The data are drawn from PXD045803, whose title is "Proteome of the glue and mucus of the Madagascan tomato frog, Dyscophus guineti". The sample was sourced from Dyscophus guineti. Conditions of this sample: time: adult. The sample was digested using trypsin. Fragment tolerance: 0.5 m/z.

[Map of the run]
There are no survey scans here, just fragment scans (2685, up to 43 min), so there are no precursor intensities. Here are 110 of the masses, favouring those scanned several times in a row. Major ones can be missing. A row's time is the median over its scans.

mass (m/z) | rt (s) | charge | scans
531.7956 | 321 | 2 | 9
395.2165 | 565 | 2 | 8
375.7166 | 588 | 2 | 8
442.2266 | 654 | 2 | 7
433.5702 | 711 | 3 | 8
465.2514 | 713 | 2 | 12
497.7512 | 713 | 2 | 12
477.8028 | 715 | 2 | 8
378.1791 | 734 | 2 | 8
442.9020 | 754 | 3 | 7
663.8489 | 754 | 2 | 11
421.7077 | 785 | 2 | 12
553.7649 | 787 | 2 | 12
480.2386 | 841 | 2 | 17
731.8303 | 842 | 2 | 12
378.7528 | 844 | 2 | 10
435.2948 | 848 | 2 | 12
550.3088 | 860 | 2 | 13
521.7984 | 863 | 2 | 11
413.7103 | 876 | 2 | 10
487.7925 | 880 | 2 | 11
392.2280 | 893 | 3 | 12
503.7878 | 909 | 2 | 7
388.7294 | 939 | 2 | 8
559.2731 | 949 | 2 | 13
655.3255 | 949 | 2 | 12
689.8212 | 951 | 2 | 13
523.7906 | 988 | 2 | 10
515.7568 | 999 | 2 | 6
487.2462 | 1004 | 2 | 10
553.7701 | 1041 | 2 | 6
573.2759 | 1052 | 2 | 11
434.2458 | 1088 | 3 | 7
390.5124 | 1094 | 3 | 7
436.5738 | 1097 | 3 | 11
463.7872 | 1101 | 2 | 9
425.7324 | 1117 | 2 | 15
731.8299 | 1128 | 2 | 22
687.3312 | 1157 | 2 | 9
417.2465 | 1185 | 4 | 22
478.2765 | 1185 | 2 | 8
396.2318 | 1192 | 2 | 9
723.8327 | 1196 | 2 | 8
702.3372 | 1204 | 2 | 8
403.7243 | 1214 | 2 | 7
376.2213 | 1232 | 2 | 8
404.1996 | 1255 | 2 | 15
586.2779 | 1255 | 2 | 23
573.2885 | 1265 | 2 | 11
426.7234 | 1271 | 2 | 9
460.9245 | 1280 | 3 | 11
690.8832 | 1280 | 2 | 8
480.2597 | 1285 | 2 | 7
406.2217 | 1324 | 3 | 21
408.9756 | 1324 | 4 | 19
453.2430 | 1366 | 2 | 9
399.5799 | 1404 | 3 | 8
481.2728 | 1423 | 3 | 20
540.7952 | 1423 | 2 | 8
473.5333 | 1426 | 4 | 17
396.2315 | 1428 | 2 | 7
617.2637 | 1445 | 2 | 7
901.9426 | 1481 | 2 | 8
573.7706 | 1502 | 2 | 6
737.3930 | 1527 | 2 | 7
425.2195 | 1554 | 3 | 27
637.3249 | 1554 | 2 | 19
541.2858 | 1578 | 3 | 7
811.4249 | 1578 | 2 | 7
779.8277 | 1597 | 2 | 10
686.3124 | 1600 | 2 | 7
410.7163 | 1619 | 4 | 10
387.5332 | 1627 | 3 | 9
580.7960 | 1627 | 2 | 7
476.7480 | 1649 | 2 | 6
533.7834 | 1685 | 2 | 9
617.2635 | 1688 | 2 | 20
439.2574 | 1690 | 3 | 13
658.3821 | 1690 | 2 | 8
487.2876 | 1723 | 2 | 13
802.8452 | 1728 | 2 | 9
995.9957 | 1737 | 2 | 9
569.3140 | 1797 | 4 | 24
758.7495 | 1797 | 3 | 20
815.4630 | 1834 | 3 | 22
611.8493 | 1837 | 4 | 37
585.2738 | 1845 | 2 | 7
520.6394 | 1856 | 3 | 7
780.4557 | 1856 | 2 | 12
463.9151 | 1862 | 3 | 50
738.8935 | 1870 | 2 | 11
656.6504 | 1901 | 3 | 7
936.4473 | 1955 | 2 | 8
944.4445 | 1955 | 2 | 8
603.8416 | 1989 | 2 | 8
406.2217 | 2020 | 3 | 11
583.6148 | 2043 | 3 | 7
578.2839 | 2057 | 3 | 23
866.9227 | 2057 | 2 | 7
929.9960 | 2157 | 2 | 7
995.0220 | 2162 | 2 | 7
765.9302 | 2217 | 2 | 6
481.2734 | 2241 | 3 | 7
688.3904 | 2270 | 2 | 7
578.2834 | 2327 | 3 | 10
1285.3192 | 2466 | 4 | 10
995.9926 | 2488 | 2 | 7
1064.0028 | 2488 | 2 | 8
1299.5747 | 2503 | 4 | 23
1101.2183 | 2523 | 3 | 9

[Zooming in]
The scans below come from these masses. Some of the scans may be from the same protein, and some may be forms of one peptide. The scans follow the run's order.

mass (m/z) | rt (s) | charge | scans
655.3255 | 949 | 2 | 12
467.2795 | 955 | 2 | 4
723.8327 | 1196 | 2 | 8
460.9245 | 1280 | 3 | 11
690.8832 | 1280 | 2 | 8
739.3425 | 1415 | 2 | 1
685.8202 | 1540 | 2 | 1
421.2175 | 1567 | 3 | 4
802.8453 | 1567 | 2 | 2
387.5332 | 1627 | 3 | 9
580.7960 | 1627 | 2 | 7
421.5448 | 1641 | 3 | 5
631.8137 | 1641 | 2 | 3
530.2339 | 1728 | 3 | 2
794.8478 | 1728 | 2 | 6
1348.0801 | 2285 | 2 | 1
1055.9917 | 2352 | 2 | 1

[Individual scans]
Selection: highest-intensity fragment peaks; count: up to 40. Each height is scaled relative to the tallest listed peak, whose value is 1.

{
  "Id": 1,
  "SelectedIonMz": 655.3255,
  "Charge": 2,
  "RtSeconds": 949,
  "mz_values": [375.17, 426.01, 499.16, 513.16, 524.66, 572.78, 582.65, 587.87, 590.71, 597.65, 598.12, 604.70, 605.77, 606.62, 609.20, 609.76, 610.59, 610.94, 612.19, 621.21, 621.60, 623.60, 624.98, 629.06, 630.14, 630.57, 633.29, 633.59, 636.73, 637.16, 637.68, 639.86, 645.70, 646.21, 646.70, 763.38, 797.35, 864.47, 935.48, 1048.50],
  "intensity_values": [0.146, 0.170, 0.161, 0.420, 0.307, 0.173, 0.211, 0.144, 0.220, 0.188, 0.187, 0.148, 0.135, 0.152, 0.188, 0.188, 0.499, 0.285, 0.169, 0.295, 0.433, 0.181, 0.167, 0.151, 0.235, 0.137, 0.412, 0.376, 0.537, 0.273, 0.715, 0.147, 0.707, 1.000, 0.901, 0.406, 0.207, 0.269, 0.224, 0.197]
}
Sequences that fit:
  TC(cam)LATHLSHNR [firm]
Identified fragments:
  513.16 y(4)
  763.38 y(6)
  864.47 y(7)
  935.48 y(8)
  1048.50 y(9)
  524.66 y(9)++
  604.70 y(10)++
  375.17 b(3)
  797.35 b(7)
  646.21 precursor-H2O++

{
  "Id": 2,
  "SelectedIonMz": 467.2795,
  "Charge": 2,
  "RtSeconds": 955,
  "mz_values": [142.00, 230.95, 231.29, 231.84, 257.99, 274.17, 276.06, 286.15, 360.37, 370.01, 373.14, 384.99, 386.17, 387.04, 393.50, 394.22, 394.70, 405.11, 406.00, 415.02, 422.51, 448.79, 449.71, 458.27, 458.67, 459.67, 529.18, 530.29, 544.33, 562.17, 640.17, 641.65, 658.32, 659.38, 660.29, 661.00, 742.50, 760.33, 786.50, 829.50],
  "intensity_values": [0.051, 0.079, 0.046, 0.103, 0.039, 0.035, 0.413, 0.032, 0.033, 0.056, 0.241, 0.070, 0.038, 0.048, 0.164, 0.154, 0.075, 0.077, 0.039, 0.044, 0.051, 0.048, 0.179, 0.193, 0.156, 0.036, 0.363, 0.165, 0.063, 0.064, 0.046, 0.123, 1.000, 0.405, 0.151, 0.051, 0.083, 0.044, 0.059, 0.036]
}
Sequences that fit:
  FKEGVVVR [firm]
Identified fragments:
  274.17 y(2)
  373.14 y(3)
  529.18 y(5)
  658.32 y(6)
  786.50 y(7)
  393.50 y(7)++
  276.06 b(2)
  405.11 b(3)
  231.84 b(4)++
  660.29 b(6)
  257.99 b(2)-H2O
  387.04 b(3)-H2O
  544.33 b(5)-NH3
  458.27 precursor-H2O++
  530.29 y(5) 13C
  659.38 y(6) 13C

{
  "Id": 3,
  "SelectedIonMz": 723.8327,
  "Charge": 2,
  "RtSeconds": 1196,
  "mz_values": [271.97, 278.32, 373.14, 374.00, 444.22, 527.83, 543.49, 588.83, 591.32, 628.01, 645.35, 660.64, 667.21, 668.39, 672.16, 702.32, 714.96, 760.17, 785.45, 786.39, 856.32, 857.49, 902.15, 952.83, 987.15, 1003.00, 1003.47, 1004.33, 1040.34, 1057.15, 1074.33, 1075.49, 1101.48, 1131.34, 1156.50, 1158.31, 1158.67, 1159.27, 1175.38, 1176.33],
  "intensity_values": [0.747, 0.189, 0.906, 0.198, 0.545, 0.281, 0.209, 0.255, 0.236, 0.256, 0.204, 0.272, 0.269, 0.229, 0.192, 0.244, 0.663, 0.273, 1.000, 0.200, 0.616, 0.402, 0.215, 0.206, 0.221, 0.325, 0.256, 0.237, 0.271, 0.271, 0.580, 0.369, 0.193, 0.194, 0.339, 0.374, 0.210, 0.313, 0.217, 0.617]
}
Sequences that fit: unidentified

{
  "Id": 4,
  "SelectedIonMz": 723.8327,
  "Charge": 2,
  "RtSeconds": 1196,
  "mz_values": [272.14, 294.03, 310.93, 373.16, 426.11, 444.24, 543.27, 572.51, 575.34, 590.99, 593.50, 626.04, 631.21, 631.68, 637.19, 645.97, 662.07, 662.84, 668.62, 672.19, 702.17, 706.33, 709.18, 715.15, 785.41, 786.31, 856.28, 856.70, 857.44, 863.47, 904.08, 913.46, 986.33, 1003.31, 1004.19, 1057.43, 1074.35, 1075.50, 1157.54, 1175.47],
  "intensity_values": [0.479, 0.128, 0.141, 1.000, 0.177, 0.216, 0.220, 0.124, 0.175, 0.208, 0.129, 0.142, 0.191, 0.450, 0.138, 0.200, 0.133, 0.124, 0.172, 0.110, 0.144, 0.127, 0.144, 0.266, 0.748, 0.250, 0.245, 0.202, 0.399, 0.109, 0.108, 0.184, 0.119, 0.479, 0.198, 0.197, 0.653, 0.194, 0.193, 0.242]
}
Sequences that fit: unassigned

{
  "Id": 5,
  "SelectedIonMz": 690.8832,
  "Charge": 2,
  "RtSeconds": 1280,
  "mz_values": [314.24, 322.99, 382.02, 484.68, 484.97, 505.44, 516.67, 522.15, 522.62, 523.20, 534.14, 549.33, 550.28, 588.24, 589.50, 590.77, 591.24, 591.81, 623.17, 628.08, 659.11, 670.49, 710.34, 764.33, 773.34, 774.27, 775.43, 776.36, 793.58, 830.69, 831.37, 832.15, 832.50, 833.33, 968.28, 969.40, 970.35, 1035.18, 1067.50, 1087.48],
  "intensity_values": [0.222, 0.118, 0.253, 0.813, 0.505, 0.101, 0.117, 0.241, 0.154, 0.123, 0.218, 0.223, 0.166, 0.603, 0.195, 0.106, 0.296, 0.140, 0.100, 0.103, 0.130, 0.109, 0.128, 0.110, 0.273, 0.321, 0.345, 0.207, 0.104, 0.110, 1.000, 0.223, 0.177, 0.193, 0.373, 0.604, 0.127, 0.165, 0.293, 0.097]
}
Sequences that fit:
  SIIVHGSVPSGATR [good]
Identified fragments:
  588.24 y(6)
  774.27 y(8)
  831.37 y(9)
  968.28 y(10)
  484.68 y(10)++
  1067.50 y(11)
  534.14 y(11)++
  590.77 y(12)++
  314.24 b(3)
  550.28 b(5)
  775.43 b(8)-H2O
  1087.48 b(12)-H2O
  776.36 b(8)-H2O 13C

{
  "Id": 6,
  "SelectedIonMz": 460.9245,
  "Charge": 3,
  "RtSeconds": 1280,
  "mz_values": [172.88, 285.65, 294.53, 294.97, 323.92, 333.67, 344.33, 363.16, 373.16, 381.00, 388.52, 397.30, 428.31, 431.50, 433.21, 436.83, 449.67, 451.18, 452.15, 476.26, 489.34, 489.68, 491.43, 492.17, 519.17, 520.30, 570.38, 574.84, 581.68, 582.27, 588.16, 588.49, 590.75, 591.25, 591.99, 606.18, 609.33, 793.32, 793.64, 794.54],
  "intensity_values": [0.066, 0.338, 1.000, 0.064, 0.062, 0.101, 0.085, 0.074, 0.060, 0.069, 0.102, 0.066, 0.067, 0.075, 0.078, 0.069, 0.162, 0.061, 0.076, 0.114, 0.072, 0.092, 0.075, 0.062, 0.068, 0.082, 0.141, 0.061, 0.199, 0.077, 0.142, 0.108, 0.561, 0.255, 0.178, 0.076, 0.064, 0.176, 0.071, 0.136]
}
Sequences that fit:
  SIIVHGSVPSGATR [good]
Identified fragments:
  491.43 y(5)
  588.16 y(6)
  294.53 y(6)++
  344.33 y(7)++
  590.75 y(12)++
  793.32 b(8)
  397.30 b(8)++
  489.68 b(10)++
  570.38 y(6)-H2O

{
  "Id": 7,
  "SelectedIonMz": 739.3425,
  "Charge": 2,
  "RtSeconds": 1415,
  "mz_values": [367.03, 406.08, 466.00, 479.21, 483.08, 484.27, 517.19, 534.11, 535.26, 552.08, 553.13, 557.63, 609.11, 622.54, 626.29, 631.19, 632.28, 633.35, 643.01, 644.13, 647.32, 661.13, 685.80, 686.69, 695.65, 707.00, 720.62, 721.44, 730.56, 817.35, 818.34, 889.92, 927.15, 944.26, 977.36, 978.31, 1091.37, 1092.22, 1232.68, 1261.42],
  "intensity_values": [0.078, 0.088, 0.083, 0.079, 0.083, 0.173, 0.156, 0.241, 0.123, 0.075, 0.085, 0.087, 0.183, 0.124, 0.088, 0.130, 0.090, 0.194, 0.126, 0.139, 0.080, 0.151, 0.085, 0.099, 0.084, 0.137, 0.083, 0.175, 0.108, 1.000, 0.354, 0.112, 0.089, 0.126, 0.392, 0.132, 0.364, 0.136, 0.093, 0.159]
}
Sequences that fit: no reliable match

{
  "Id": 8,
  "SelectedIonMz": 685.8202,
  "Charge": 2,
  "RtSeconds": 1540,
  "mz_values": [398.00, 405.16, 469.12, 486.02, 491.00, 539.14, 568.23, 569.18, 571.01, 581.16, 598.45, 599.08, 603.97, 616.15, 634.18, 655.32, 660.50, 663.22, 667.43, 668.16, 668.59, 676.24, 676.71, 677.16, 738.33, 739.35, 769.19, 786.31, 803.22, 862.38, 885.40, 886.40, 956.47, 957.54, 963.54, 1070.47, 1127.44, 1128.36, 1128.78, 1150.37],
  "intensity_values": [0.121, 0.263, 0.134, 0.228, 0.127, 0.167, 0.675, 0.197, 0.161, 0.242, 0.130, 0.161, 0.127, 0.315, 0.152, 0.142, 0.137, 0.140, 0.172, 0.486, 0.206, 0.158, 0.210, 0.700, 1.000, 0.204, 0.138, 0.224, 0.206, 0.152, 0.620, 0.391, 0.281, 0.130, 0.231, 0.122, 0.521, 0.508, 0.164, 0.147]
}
Sequences that fit:
  NEGNAFGIYSNGK [firm]
Identified fragments:
  405.16 y(4)
  568.23 y(5)
  738.33 y(7)
  885.40 y(8)
  956.47 y(9)
  1070.47 y(10)
  1127.44 y(11)
  486.02 b(5)
  803.22 b(8)
  398.00 b(4)-NH3
  469.12 b(5)-NH3
  616.15 b(6)-NH3
  786.31 b(8)-NH3
  1150.37 b(11)-NH3
  677.16 precursor-H2O++
  569.18 y(5) 13C
  739.35 y(7) 13C
  886.40 y(8) 13C
  957.54 y(9) 13C

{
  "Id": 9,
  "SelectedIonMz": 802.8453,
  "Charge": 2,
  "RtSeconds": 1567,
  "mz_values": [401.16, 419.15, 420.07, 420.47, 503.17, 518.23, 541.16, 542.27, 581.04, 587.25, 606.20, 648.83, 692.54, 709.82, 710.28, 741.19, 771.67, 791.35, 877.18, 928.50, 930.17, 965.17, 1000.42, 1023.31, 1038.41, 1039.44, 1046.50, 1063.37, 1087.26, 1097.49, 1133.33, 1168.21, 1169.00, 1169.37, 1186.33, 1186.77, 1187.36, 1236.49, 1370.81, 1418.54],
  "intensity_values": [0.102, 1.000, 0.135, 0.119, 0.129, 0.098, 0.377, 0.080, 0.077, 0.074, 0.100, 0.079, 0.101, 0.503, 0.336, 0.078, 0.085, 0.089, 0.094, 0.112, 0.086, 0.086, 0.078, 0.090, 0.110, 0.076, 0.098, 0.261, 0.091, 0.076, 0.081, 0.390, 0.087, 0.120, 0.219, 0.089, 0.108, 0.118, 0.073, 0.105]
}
Sequences that fit:
  AGYQM(ox)SC(cam)DASVPFR [good]
Identified fragments:
  419.15 y(3)
  518.23 y(4)
  791.35 y(7)
  1038.41 y(9)
  420.07 b(4)
  1000.42 b(9)
  1087.26 b(10)
  1186.33 b(11)
  401.16 y(3)-H2O
  587.25 y(5)-H2O
  1039.44 y(9) 13C

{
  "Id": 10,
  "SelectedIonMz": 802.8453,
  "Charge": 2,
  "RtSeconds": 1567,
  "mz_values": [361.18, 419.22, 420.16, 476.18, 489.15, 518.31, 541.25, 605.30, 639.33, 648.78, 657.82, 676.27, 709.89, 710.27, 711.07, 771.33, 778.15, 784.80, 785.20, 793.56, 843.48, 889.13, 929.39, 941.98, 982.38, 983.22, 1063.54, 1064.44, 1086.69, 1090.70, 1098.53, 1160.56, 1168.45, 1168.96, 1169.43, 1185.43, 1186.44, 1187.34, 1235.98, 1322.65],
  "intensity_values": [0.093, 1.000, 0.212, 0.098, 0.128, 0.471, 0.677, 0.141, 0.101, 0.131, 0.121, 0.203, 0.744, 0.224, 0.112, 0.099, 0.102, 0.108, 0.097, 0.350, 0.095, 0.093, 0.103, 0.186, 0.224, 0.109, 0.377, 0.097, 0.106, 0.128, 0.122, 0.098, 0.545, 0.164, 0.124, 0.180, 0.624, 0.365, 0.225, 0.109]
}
The same precursor as scan 9 and at about the same time. Recurring here: scan 9's b(4), b(11), y(3) and y(4).
Sequences that fit:
  AGYQM(ox)SC(cam)DASVPFR [good]
Identified fragments:
  419.22 y(3)
  518.31 y(4)
  605.30 y(5)
  676.27 y(6)
  476.18 y(8)++
  1185.43 y(10)
  420.16 b(4)
  929.39 b(8)
  1186.44 b(11)
  982.38 b(9)-H2O
  1168.45 b(11)-H2O or y(10)-NH3
  793.56 precursor-H2O++
  983.22 b(9)-H2O 13C
  1187.34 b(11) 13C

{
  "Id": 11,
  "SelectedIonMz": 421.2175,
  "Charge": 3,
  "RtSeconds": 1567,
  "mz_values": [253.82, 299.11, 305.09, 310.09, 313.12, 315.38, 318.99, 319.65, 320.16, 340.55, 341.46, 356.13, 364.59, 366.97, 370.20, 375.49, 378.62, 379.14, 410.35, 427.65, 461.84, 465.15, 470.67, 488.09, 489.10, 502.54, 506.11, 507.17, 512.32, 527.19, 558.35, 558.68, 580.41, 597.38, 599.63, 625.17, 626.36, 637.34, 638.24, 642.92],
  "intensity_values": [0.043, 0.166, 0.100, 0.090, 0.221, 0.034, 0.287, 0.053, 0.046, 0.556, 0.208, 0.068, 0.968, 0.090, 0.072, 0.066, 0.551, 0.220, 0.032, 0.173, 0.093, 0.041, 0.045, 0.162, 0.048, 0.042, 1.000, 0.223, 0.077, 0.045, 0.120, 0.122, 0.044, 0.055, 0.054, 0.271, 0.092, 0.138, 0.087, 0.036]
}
Sequences that fit:
  FHINLMNSGTK [firm]
Identified fragments:
  305.09 y(3)
  506.11 y(5)
  253.82 y(5)++
  637.34 y(6)
  318.99 y(6)++
  512.32 b(4)
  625.17 b(5)
  313.12 b(5)++
  378.62 b(6)++
  558.68 b(10)++
  507.17 y(5) 13C
  626.36 b(5) 13C

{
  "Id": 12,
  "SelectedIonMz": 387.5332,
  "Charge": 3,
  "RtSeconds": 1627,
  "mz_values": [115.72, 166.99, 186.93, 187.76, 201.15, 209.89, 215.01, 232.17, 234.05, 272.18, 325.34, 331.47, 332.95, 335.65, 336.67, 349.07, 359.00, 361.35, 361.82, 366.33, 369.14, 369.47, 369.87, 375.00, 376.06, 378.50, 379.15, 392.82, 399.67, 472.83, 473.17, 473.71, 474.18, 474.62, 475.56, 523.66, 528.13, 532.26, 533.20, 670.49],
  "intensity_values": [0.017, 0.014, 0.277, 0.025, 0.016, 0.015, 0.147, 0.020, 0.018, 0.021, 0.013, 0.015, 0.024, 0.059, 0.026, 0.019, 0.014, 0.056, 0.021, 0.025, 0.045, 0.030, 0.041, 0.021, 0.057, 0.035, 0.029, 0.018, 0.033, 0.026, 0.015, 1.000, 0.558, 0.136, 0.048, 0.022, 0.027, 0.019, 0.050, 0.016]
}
Sequences that fit:
  DVYLHFNPR [firm]
Identified fragments:
  272.18 y(2)
  533.20 y(4)
  335.65 y(5)++
  473.71 y(7)++
  215.01 b(2)
  369.14 y(3)-NH3
  186.93 a(2)

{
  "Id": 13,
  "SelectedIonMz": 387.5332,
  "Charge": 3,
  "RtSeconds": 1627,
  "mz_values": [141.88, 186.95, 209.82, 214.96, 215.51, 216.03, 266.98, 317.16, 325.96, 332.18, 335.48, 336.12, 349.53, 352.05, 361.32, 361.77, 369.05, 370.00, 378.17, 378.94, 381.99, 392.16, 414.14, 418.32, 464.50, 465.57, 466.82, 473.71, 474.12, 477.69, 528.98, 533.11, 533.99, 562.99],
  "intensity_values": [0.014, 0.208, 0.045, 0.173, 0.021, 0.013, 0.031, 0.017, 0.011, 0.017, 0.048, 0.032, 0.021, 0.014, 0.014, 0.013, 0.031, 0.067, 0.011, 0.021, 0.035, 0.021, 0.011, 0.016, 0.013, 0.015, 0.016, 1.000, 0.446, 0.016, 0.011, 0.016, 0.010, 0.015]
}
The same precursor as scan 12 and at about the same time. Recurring here: that scan's b(2), y(5)++ and y(7)++.
Sequences that fit:
  DVYLHFNPR [good]
Identified fragments:
  266.98 y(4)++
  335.48 y(5)++
  392.16 y(6)++
  473.71 y(7)++
  214.96 b(2)
  369.05 y(3)-NH3
  186.95 a(2)

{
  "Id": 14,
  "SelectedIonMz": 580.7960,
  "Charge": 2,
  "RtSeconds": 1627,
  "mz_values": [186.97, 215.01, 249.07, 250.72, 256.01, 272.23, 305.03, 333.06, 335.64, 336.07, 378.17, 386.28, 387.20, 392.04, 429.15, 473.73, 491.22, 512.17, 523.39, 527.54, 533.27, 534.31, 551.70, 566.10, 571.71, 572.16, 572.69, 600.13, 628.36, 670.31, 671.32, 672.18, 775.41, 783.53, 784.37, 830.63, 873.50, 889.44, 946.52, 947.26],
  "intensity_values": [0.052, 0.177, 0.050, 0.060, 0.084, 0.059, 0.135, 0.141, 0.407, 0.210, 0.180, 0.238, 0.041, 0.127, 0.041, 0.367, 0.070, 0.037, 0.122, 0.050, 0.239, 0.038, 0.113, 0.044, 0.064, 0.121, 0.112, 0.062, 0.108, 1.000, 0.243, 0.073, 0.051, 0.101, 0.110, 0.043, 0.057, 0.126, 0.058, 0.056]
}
The same neutral mass as scan 12, in a different charge state and at about the same time. Recurring here: scan 12's b(2), y(2), y(4), y(5)++ and y(7)++.
Sequences that fit:
  DVYLHFNPR [firm]
Identified fragments:
  272.23 y(2)
  386.28 y(3)
  533.27 y(4)
  670.31 y(5)
  335.64 y(5)++
  783.53 y(6)
  946.52 y(7)
  473.73 y(7)++
  523.39 y(8)++
  215.01 b(2)
  378.17 b(3)
  491.22 b(4)
  628.36 b(5)
  775.41 b(6)
  889.44 b(7)
  186.97 a(2)
  571.71 precursor-H2O++
  387.20 y(3) 13C
  534.31 y(4) 13C
  671.32 y(5) 13C

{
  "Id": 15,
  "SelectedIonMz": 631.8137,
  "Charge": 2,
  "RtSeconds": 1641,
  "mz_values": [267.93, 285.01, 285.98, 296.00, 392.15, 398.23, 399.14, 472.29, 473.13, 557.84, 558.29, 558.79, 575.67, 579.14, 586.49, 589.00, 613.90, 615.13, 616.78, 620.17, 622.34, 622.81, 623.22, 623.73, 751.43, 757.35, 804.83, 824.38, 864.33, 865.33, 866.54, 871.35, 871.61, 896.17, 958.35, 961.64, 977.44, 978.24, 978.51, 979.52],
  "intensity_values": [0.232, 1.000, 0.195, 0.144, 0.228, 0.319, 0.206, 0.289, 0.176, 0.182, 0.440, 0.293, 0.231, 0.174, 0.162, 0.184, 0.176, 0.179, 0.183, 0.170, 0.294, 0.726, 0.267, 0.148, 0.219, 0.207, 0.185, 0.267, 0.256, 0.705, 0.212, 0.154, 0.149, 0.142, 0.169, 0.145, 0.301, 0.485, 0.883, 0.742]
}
Sequences that fit:
  FHINLMN(deam)SGTK [fair]
  FHIN(deam)LMNSGTK [speculative]
Identified fragments (best match):
  392.15 y(4)
  751.43 y(7)
  865.33 y(8)
  978.51 y(9)
  558.29 y(10)++
  285.01 b(2)
  398.23 b(3)
  871.35 b(7)
  958.35 b(8)
  620.17 y(6)-H2O
  622.81 precursor-H2O++

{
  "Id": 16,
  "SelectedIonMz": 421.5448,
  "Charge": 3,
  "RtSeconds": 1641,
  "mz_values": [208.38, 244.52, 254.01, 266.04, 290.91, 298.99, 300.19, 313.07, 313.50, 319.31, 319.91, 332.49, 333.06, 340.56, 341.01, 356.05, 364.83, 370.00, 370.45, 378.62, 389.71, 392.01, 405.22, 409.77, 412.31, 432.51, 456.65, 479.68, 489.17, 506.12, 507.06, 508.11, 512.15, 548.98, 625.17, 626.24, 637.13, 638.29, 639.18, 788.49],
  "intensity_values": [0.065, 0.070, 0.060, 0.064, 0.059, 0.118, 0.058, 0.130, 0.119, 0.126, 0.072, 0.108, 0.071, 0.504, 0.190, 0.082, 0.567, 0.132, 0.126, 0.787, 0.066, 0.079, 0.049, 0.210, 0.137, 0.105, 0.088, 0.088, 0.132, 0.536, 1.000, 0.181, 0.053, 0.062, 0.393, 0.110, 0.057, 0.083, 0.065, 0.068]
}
Compared with scan 11, the neutral mass is about 0.98 Da heavier. Recurring here: that scan's b(4), b(5), b(5)++, b(6)++, y(5)++ and y(6)++.
Sequences that fit:
  FHINLMN(deam)SGTK [good]
Identified fragments:
  392.01 y(4)
  507.06 y(5)
  254.01 y(5)++
  638.29 y(6)
  319.31 y(6)++
  512.15 b(4)
  625.17 b(5)
  313.07 b(5)++
  378.62 b(6)++
  479.68 b(8)++
  626.24 b(5) 13C

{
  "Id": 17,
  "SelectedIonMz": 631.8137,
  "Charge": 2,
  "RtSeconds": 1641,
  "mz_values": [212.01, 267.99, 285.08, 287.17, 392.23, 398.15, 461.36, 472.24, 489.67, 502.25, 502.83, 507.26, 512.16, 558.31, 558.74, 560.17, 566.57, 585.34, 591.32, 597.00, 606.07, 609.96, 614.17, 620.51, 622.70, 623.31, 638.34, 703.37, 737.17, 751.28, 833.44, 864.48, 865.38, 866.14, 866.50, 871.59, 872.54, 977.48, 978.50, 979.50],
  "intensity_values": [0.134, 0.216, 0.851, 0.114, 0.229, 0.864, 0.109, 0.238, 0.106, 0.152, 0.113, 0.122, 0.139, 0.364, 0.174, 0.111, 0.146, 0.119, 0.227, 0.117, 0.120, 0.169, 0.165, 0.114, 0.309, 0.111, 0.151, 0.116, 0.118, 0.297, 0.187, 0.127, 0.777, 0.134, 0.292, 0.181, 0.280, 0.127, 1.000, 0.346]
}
The same neutral mass as scan 16, at another charge and at about the same time. Recurring here: scan 16's b(4), y(4), y(5) and y(6).
Sequences that fit:
  FHINLMN(deam)SGTK [firm]
Identified fragments:
  392.23 y(4)
  507.26 y(5)
  638.34 y(6)
  751.28 y(7)
  865.38 y(8)
  978.50 y(9)
  489.67 y(9)++
  558.31 y(10)++
  285.08 b(2)
  398.15 b(3)
  512.16 b(4)
  287.17 y(3)-H2O
  622.70 precursor-H2O++
  979.50 y(9) 13C

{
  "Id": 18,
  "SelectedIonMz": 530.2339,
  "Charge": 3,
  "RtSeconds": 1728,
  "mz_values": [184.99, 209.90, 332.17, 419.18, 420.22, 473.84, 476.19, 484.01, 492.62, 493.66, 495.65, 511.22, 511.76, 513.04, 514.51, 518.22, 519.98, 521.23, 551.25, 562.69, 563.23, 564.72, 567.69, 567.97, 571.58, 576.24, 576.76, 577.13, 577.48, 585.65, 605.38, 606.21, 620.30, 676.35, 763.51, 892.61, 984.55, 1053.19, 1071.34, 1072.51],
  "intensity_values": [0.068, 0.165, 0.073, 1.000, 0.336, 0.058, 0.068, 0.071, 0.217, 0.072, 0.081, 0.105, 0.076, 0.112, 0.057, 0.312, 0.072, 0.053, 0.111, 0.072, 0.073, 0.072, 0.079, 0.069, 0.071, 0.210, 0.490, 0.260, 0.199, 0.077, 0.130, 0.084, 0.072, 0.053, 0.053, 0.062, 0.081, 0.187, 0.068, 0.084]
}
Relative to scan 9, this peptide measures about 16.00 Da lighter. Shared peaks include scan 9's y(3) and y(4). Moved by the same mass: that scan's b(9) to 984.55, b(10) to 1071.34.
Sequences that fit:
  AGYQMSC(cam)DASVPFR [firm]
Identified fragments:
  419.18 y(3)
  518.22 y(4)
  605.38 y(5)
  676.35 y(6)
  476.19 y(8)++
  519.98 y(9)++
  551.25 b(5)
  984.55 b(9)
  492.62 b(9)++
  1071.34 b(10)
  576.24 y(10)-H2O++
  620.30 b(6)-H2O
  511.22 y(9)-NH3++ or y(9)-H2O++

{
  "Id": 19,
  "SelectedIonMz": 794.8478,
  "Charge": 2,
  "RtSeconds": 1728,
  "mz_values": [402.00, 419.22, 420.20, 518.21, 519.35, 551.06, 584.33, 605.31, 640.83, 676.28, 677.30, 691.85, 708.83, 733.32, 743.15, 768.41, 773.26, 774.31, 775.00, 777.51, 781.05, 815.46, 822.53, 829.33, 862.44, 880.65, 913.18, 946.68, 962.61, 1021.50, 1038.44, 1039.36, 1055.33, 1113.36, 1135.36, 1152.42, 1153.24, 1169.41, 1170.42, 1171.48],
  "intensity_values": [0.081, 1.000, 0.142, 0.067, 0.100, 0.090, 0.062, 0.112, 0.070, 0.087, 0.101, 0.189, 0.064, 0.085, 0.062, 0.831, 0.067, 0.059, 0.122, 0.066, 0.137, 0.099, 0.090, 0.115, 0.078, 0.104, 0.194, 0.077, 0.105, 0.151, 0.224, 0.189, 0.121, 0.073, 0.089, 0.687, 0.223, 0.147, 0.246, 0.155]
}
The same neutral mass as scan 18, at another charge and at about the same time. Recurring here: scan 18's b(5), y(3), y(4), y(5) and y(6).
Sequences that fit:
  AGYQMSC(cam)DASVPFR [good]
Identified fragments:
  419.22 y(3)
  518.21 y(4)
  605.31 y(5)
  676.28 y(6)
  1038.44 y(9)
  1169.41 y(10)
  420.20 b(4)
  551.06 b(5)
  913.18 b(8)
  1170.42 b(11)
  773.26 y(7)-H2O
  1021.50 y(9)-NH3
  1152.42 b(11)-H2O or y(10)-NH3
  1171.48 b(11) 13C

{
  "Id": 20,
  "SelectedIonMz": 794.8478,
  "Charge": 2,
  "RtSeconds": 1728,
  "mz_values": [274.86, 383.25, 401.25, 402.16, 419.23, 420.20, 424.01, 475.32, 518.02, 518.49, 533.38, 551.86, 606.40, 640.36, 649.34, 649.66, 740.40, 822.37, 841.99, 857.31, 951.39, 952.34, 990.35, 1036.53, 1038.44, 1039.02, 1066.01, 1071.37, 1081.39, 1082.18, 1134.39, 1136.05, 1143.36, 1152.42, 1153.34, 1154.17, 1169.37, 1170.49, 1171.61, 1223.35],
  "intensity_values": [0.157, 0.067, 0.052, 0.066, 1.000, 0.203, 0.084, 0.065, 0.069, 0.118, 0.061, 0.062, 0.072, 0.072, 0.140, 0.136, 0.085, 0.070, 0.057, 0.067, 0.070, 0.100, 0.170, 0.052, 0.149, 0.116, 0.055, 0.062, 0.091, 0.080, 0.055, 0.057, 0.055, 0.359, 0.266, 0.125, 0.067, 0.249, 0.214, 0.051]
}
The same precursor as scan 19 and at about the same time. Recurring here: that scan's b(4), b(11), y(3), y(4), y(9) and y(10).
Sequences that fit:
  AGYQMSC(cam)DASVPFR [good]
Identified fragments:
  419.23 y(3)
  518.49 y(4)
  951.39 y(8)
  1038.44 y(9)
  1169.37 y(10)
  649.34 y(11)++
  420.20 b(4)
  1071.37 b(10)
  1170.49 b(11)
  401.25 y(3)-H2O
  640.36 y(11)-H2O++
  1152.42 b(11)-H2O
  1153.34 b(11)-H2O 13C
  1171.61 b(11) 13C

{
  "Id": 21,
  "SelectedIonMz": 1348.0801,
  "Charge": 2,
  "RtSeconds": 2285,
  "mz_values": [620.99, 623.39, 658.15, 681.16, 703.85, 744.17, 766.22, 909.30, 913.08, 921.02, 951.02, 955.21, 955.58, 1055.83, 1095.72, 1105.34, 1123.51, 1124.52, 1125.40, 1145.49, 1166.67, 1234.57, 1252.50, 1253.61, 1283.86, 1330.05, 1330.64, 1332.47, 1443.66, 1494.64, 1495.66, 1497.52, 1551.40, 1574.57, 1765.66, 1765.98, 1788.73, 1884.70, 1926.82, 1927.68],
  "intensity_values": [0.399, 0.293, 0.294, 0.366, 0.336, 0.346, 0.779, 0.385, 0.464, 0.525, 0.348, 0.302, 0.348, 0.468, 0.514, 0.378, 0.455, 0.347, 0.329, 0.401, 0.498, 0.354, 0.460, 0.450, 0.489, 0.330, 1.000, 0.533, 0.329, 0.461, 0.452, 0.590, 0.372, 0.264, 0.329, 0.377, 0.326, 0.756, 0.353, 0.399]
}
Sequences that fit:
  HNQDDAIDTLEIEGDVC(cam)LSC(cam)VEY [good]
Identified fragments:
  1330.64 y(11)
  1443.66 y(12)
  681.16 b(6)
  909.30 b(8)
  1123.51 b(10)
  1252.50 b(11)
  1494.64 b(13)
  1765.66 b(16)
  1124.52 b(10) 13C
  1253.61 b(11) 13C
  1495.66 b(13) 13C

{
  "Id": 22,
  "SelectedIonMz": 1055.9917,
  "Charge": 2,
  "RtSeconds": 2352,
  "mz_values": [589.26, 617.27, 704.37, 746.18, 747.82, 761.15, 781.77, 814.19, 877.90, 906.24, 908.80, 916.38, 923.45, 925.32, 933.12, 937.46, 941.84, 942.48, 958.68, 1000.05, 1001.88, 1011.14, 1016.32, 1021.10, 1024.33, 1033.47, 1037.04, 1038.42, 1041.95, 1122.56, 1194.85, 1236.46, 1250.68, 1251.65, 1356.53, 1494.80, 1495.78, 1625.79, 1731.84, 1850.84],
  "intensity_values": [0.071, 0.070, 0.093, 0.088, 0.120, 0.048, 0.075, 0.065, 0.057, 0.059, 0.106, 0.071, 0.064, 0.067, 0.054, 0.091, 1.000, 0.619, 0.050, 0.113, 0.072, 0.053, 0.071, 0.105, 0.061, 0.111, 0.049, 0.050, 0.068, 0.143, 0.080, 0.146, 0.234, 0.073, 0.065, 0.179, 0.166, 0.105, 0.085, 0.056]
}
Sequences that fit:
  DLPC(cam)MPFGAGQC(cam)FQLEIK [good]
Identified fragments:
  937.46 y(7)
  1122.56 y(9)
  1250.68 y(11)
  1494.80 y(13)
  747.82 y(13)++
  1625.79 y(14)
  941.84 y(16)++
  617.27 b(5)
  933.12 y(16)-H2O++
  589.26 a(5)
  1251.65 y(11) 13C
  1495.78 y(13) 13C

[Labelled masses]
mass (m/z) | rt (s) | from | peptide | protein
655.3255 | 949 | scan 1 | TC(cam)LATHLSHNR | Galectin (A0AAU7BBU7)
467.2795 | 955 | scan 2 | FKEGVVVR | Galectin (A0AAU7BBU7)
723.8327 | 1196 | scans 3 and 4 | unknown | -
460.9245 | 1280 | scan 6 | SIIVHGSVPSGATR | Galectin (A0AAU7BBU7)
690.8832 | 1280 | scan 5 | SIIVHGSVPSGATR | Galectin (A0AAU7BBU7)
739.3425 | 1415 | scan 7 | unknown | -
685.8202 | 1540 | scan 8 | NEGNAFGIYSNGK | Galectin (A0AAU7BBU7)
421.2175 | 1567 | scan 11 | FHINLMNSGTK | Galectin (A0AAU7BBU7)
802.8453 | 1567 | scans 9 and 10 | AGYQM(ox)SC(cam)DASVPFR | Galectin (A0AAU7BBU7)
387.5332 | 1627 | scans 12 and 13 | DVYLHFNPR | Galectin (A0AAU7BBU7)
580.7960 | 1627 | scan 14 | DVYLHFNPR | Galectin (A0AAU7BBU7)
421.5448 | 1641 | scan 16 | FHINLMN(deam)SGTK | Galectin (A0AAU7BBU7)
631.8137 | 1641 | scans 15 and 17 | FHINLMN(deam)SGTK | Galectin (A0AAU7BBU7)
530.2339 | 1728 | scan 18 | AGYQMSC(cam)DASVPFR | Galectin (A0AAU7BBU7)
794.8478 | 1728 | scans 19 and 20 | AGYQMSC(cam)DASVPFR | Galectin (A0AAU7BBU7)
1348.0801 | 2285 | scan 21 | HNQDDAIDTLEIEGDVC(cam)LSC(cam)VEY | Galectin (A0AAU7BBU7)
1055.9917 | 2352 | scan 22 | DLPC(cam)MPFGAGQC(cam)FQLEIK | Galectin (A0AAU7BBU7)

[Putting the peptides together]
- Scans 1, 2, 5, 6, 8, 9, 10, 11, 12, 13, 14, 15, 16, 17, 18, 19, 20, 21 and 22: 9 peptides of Galectin (A0AAU7BBU7, Dyscophus guineti). These scans cover residues 5-71, 85-115 and 123-145 of its 145 residues.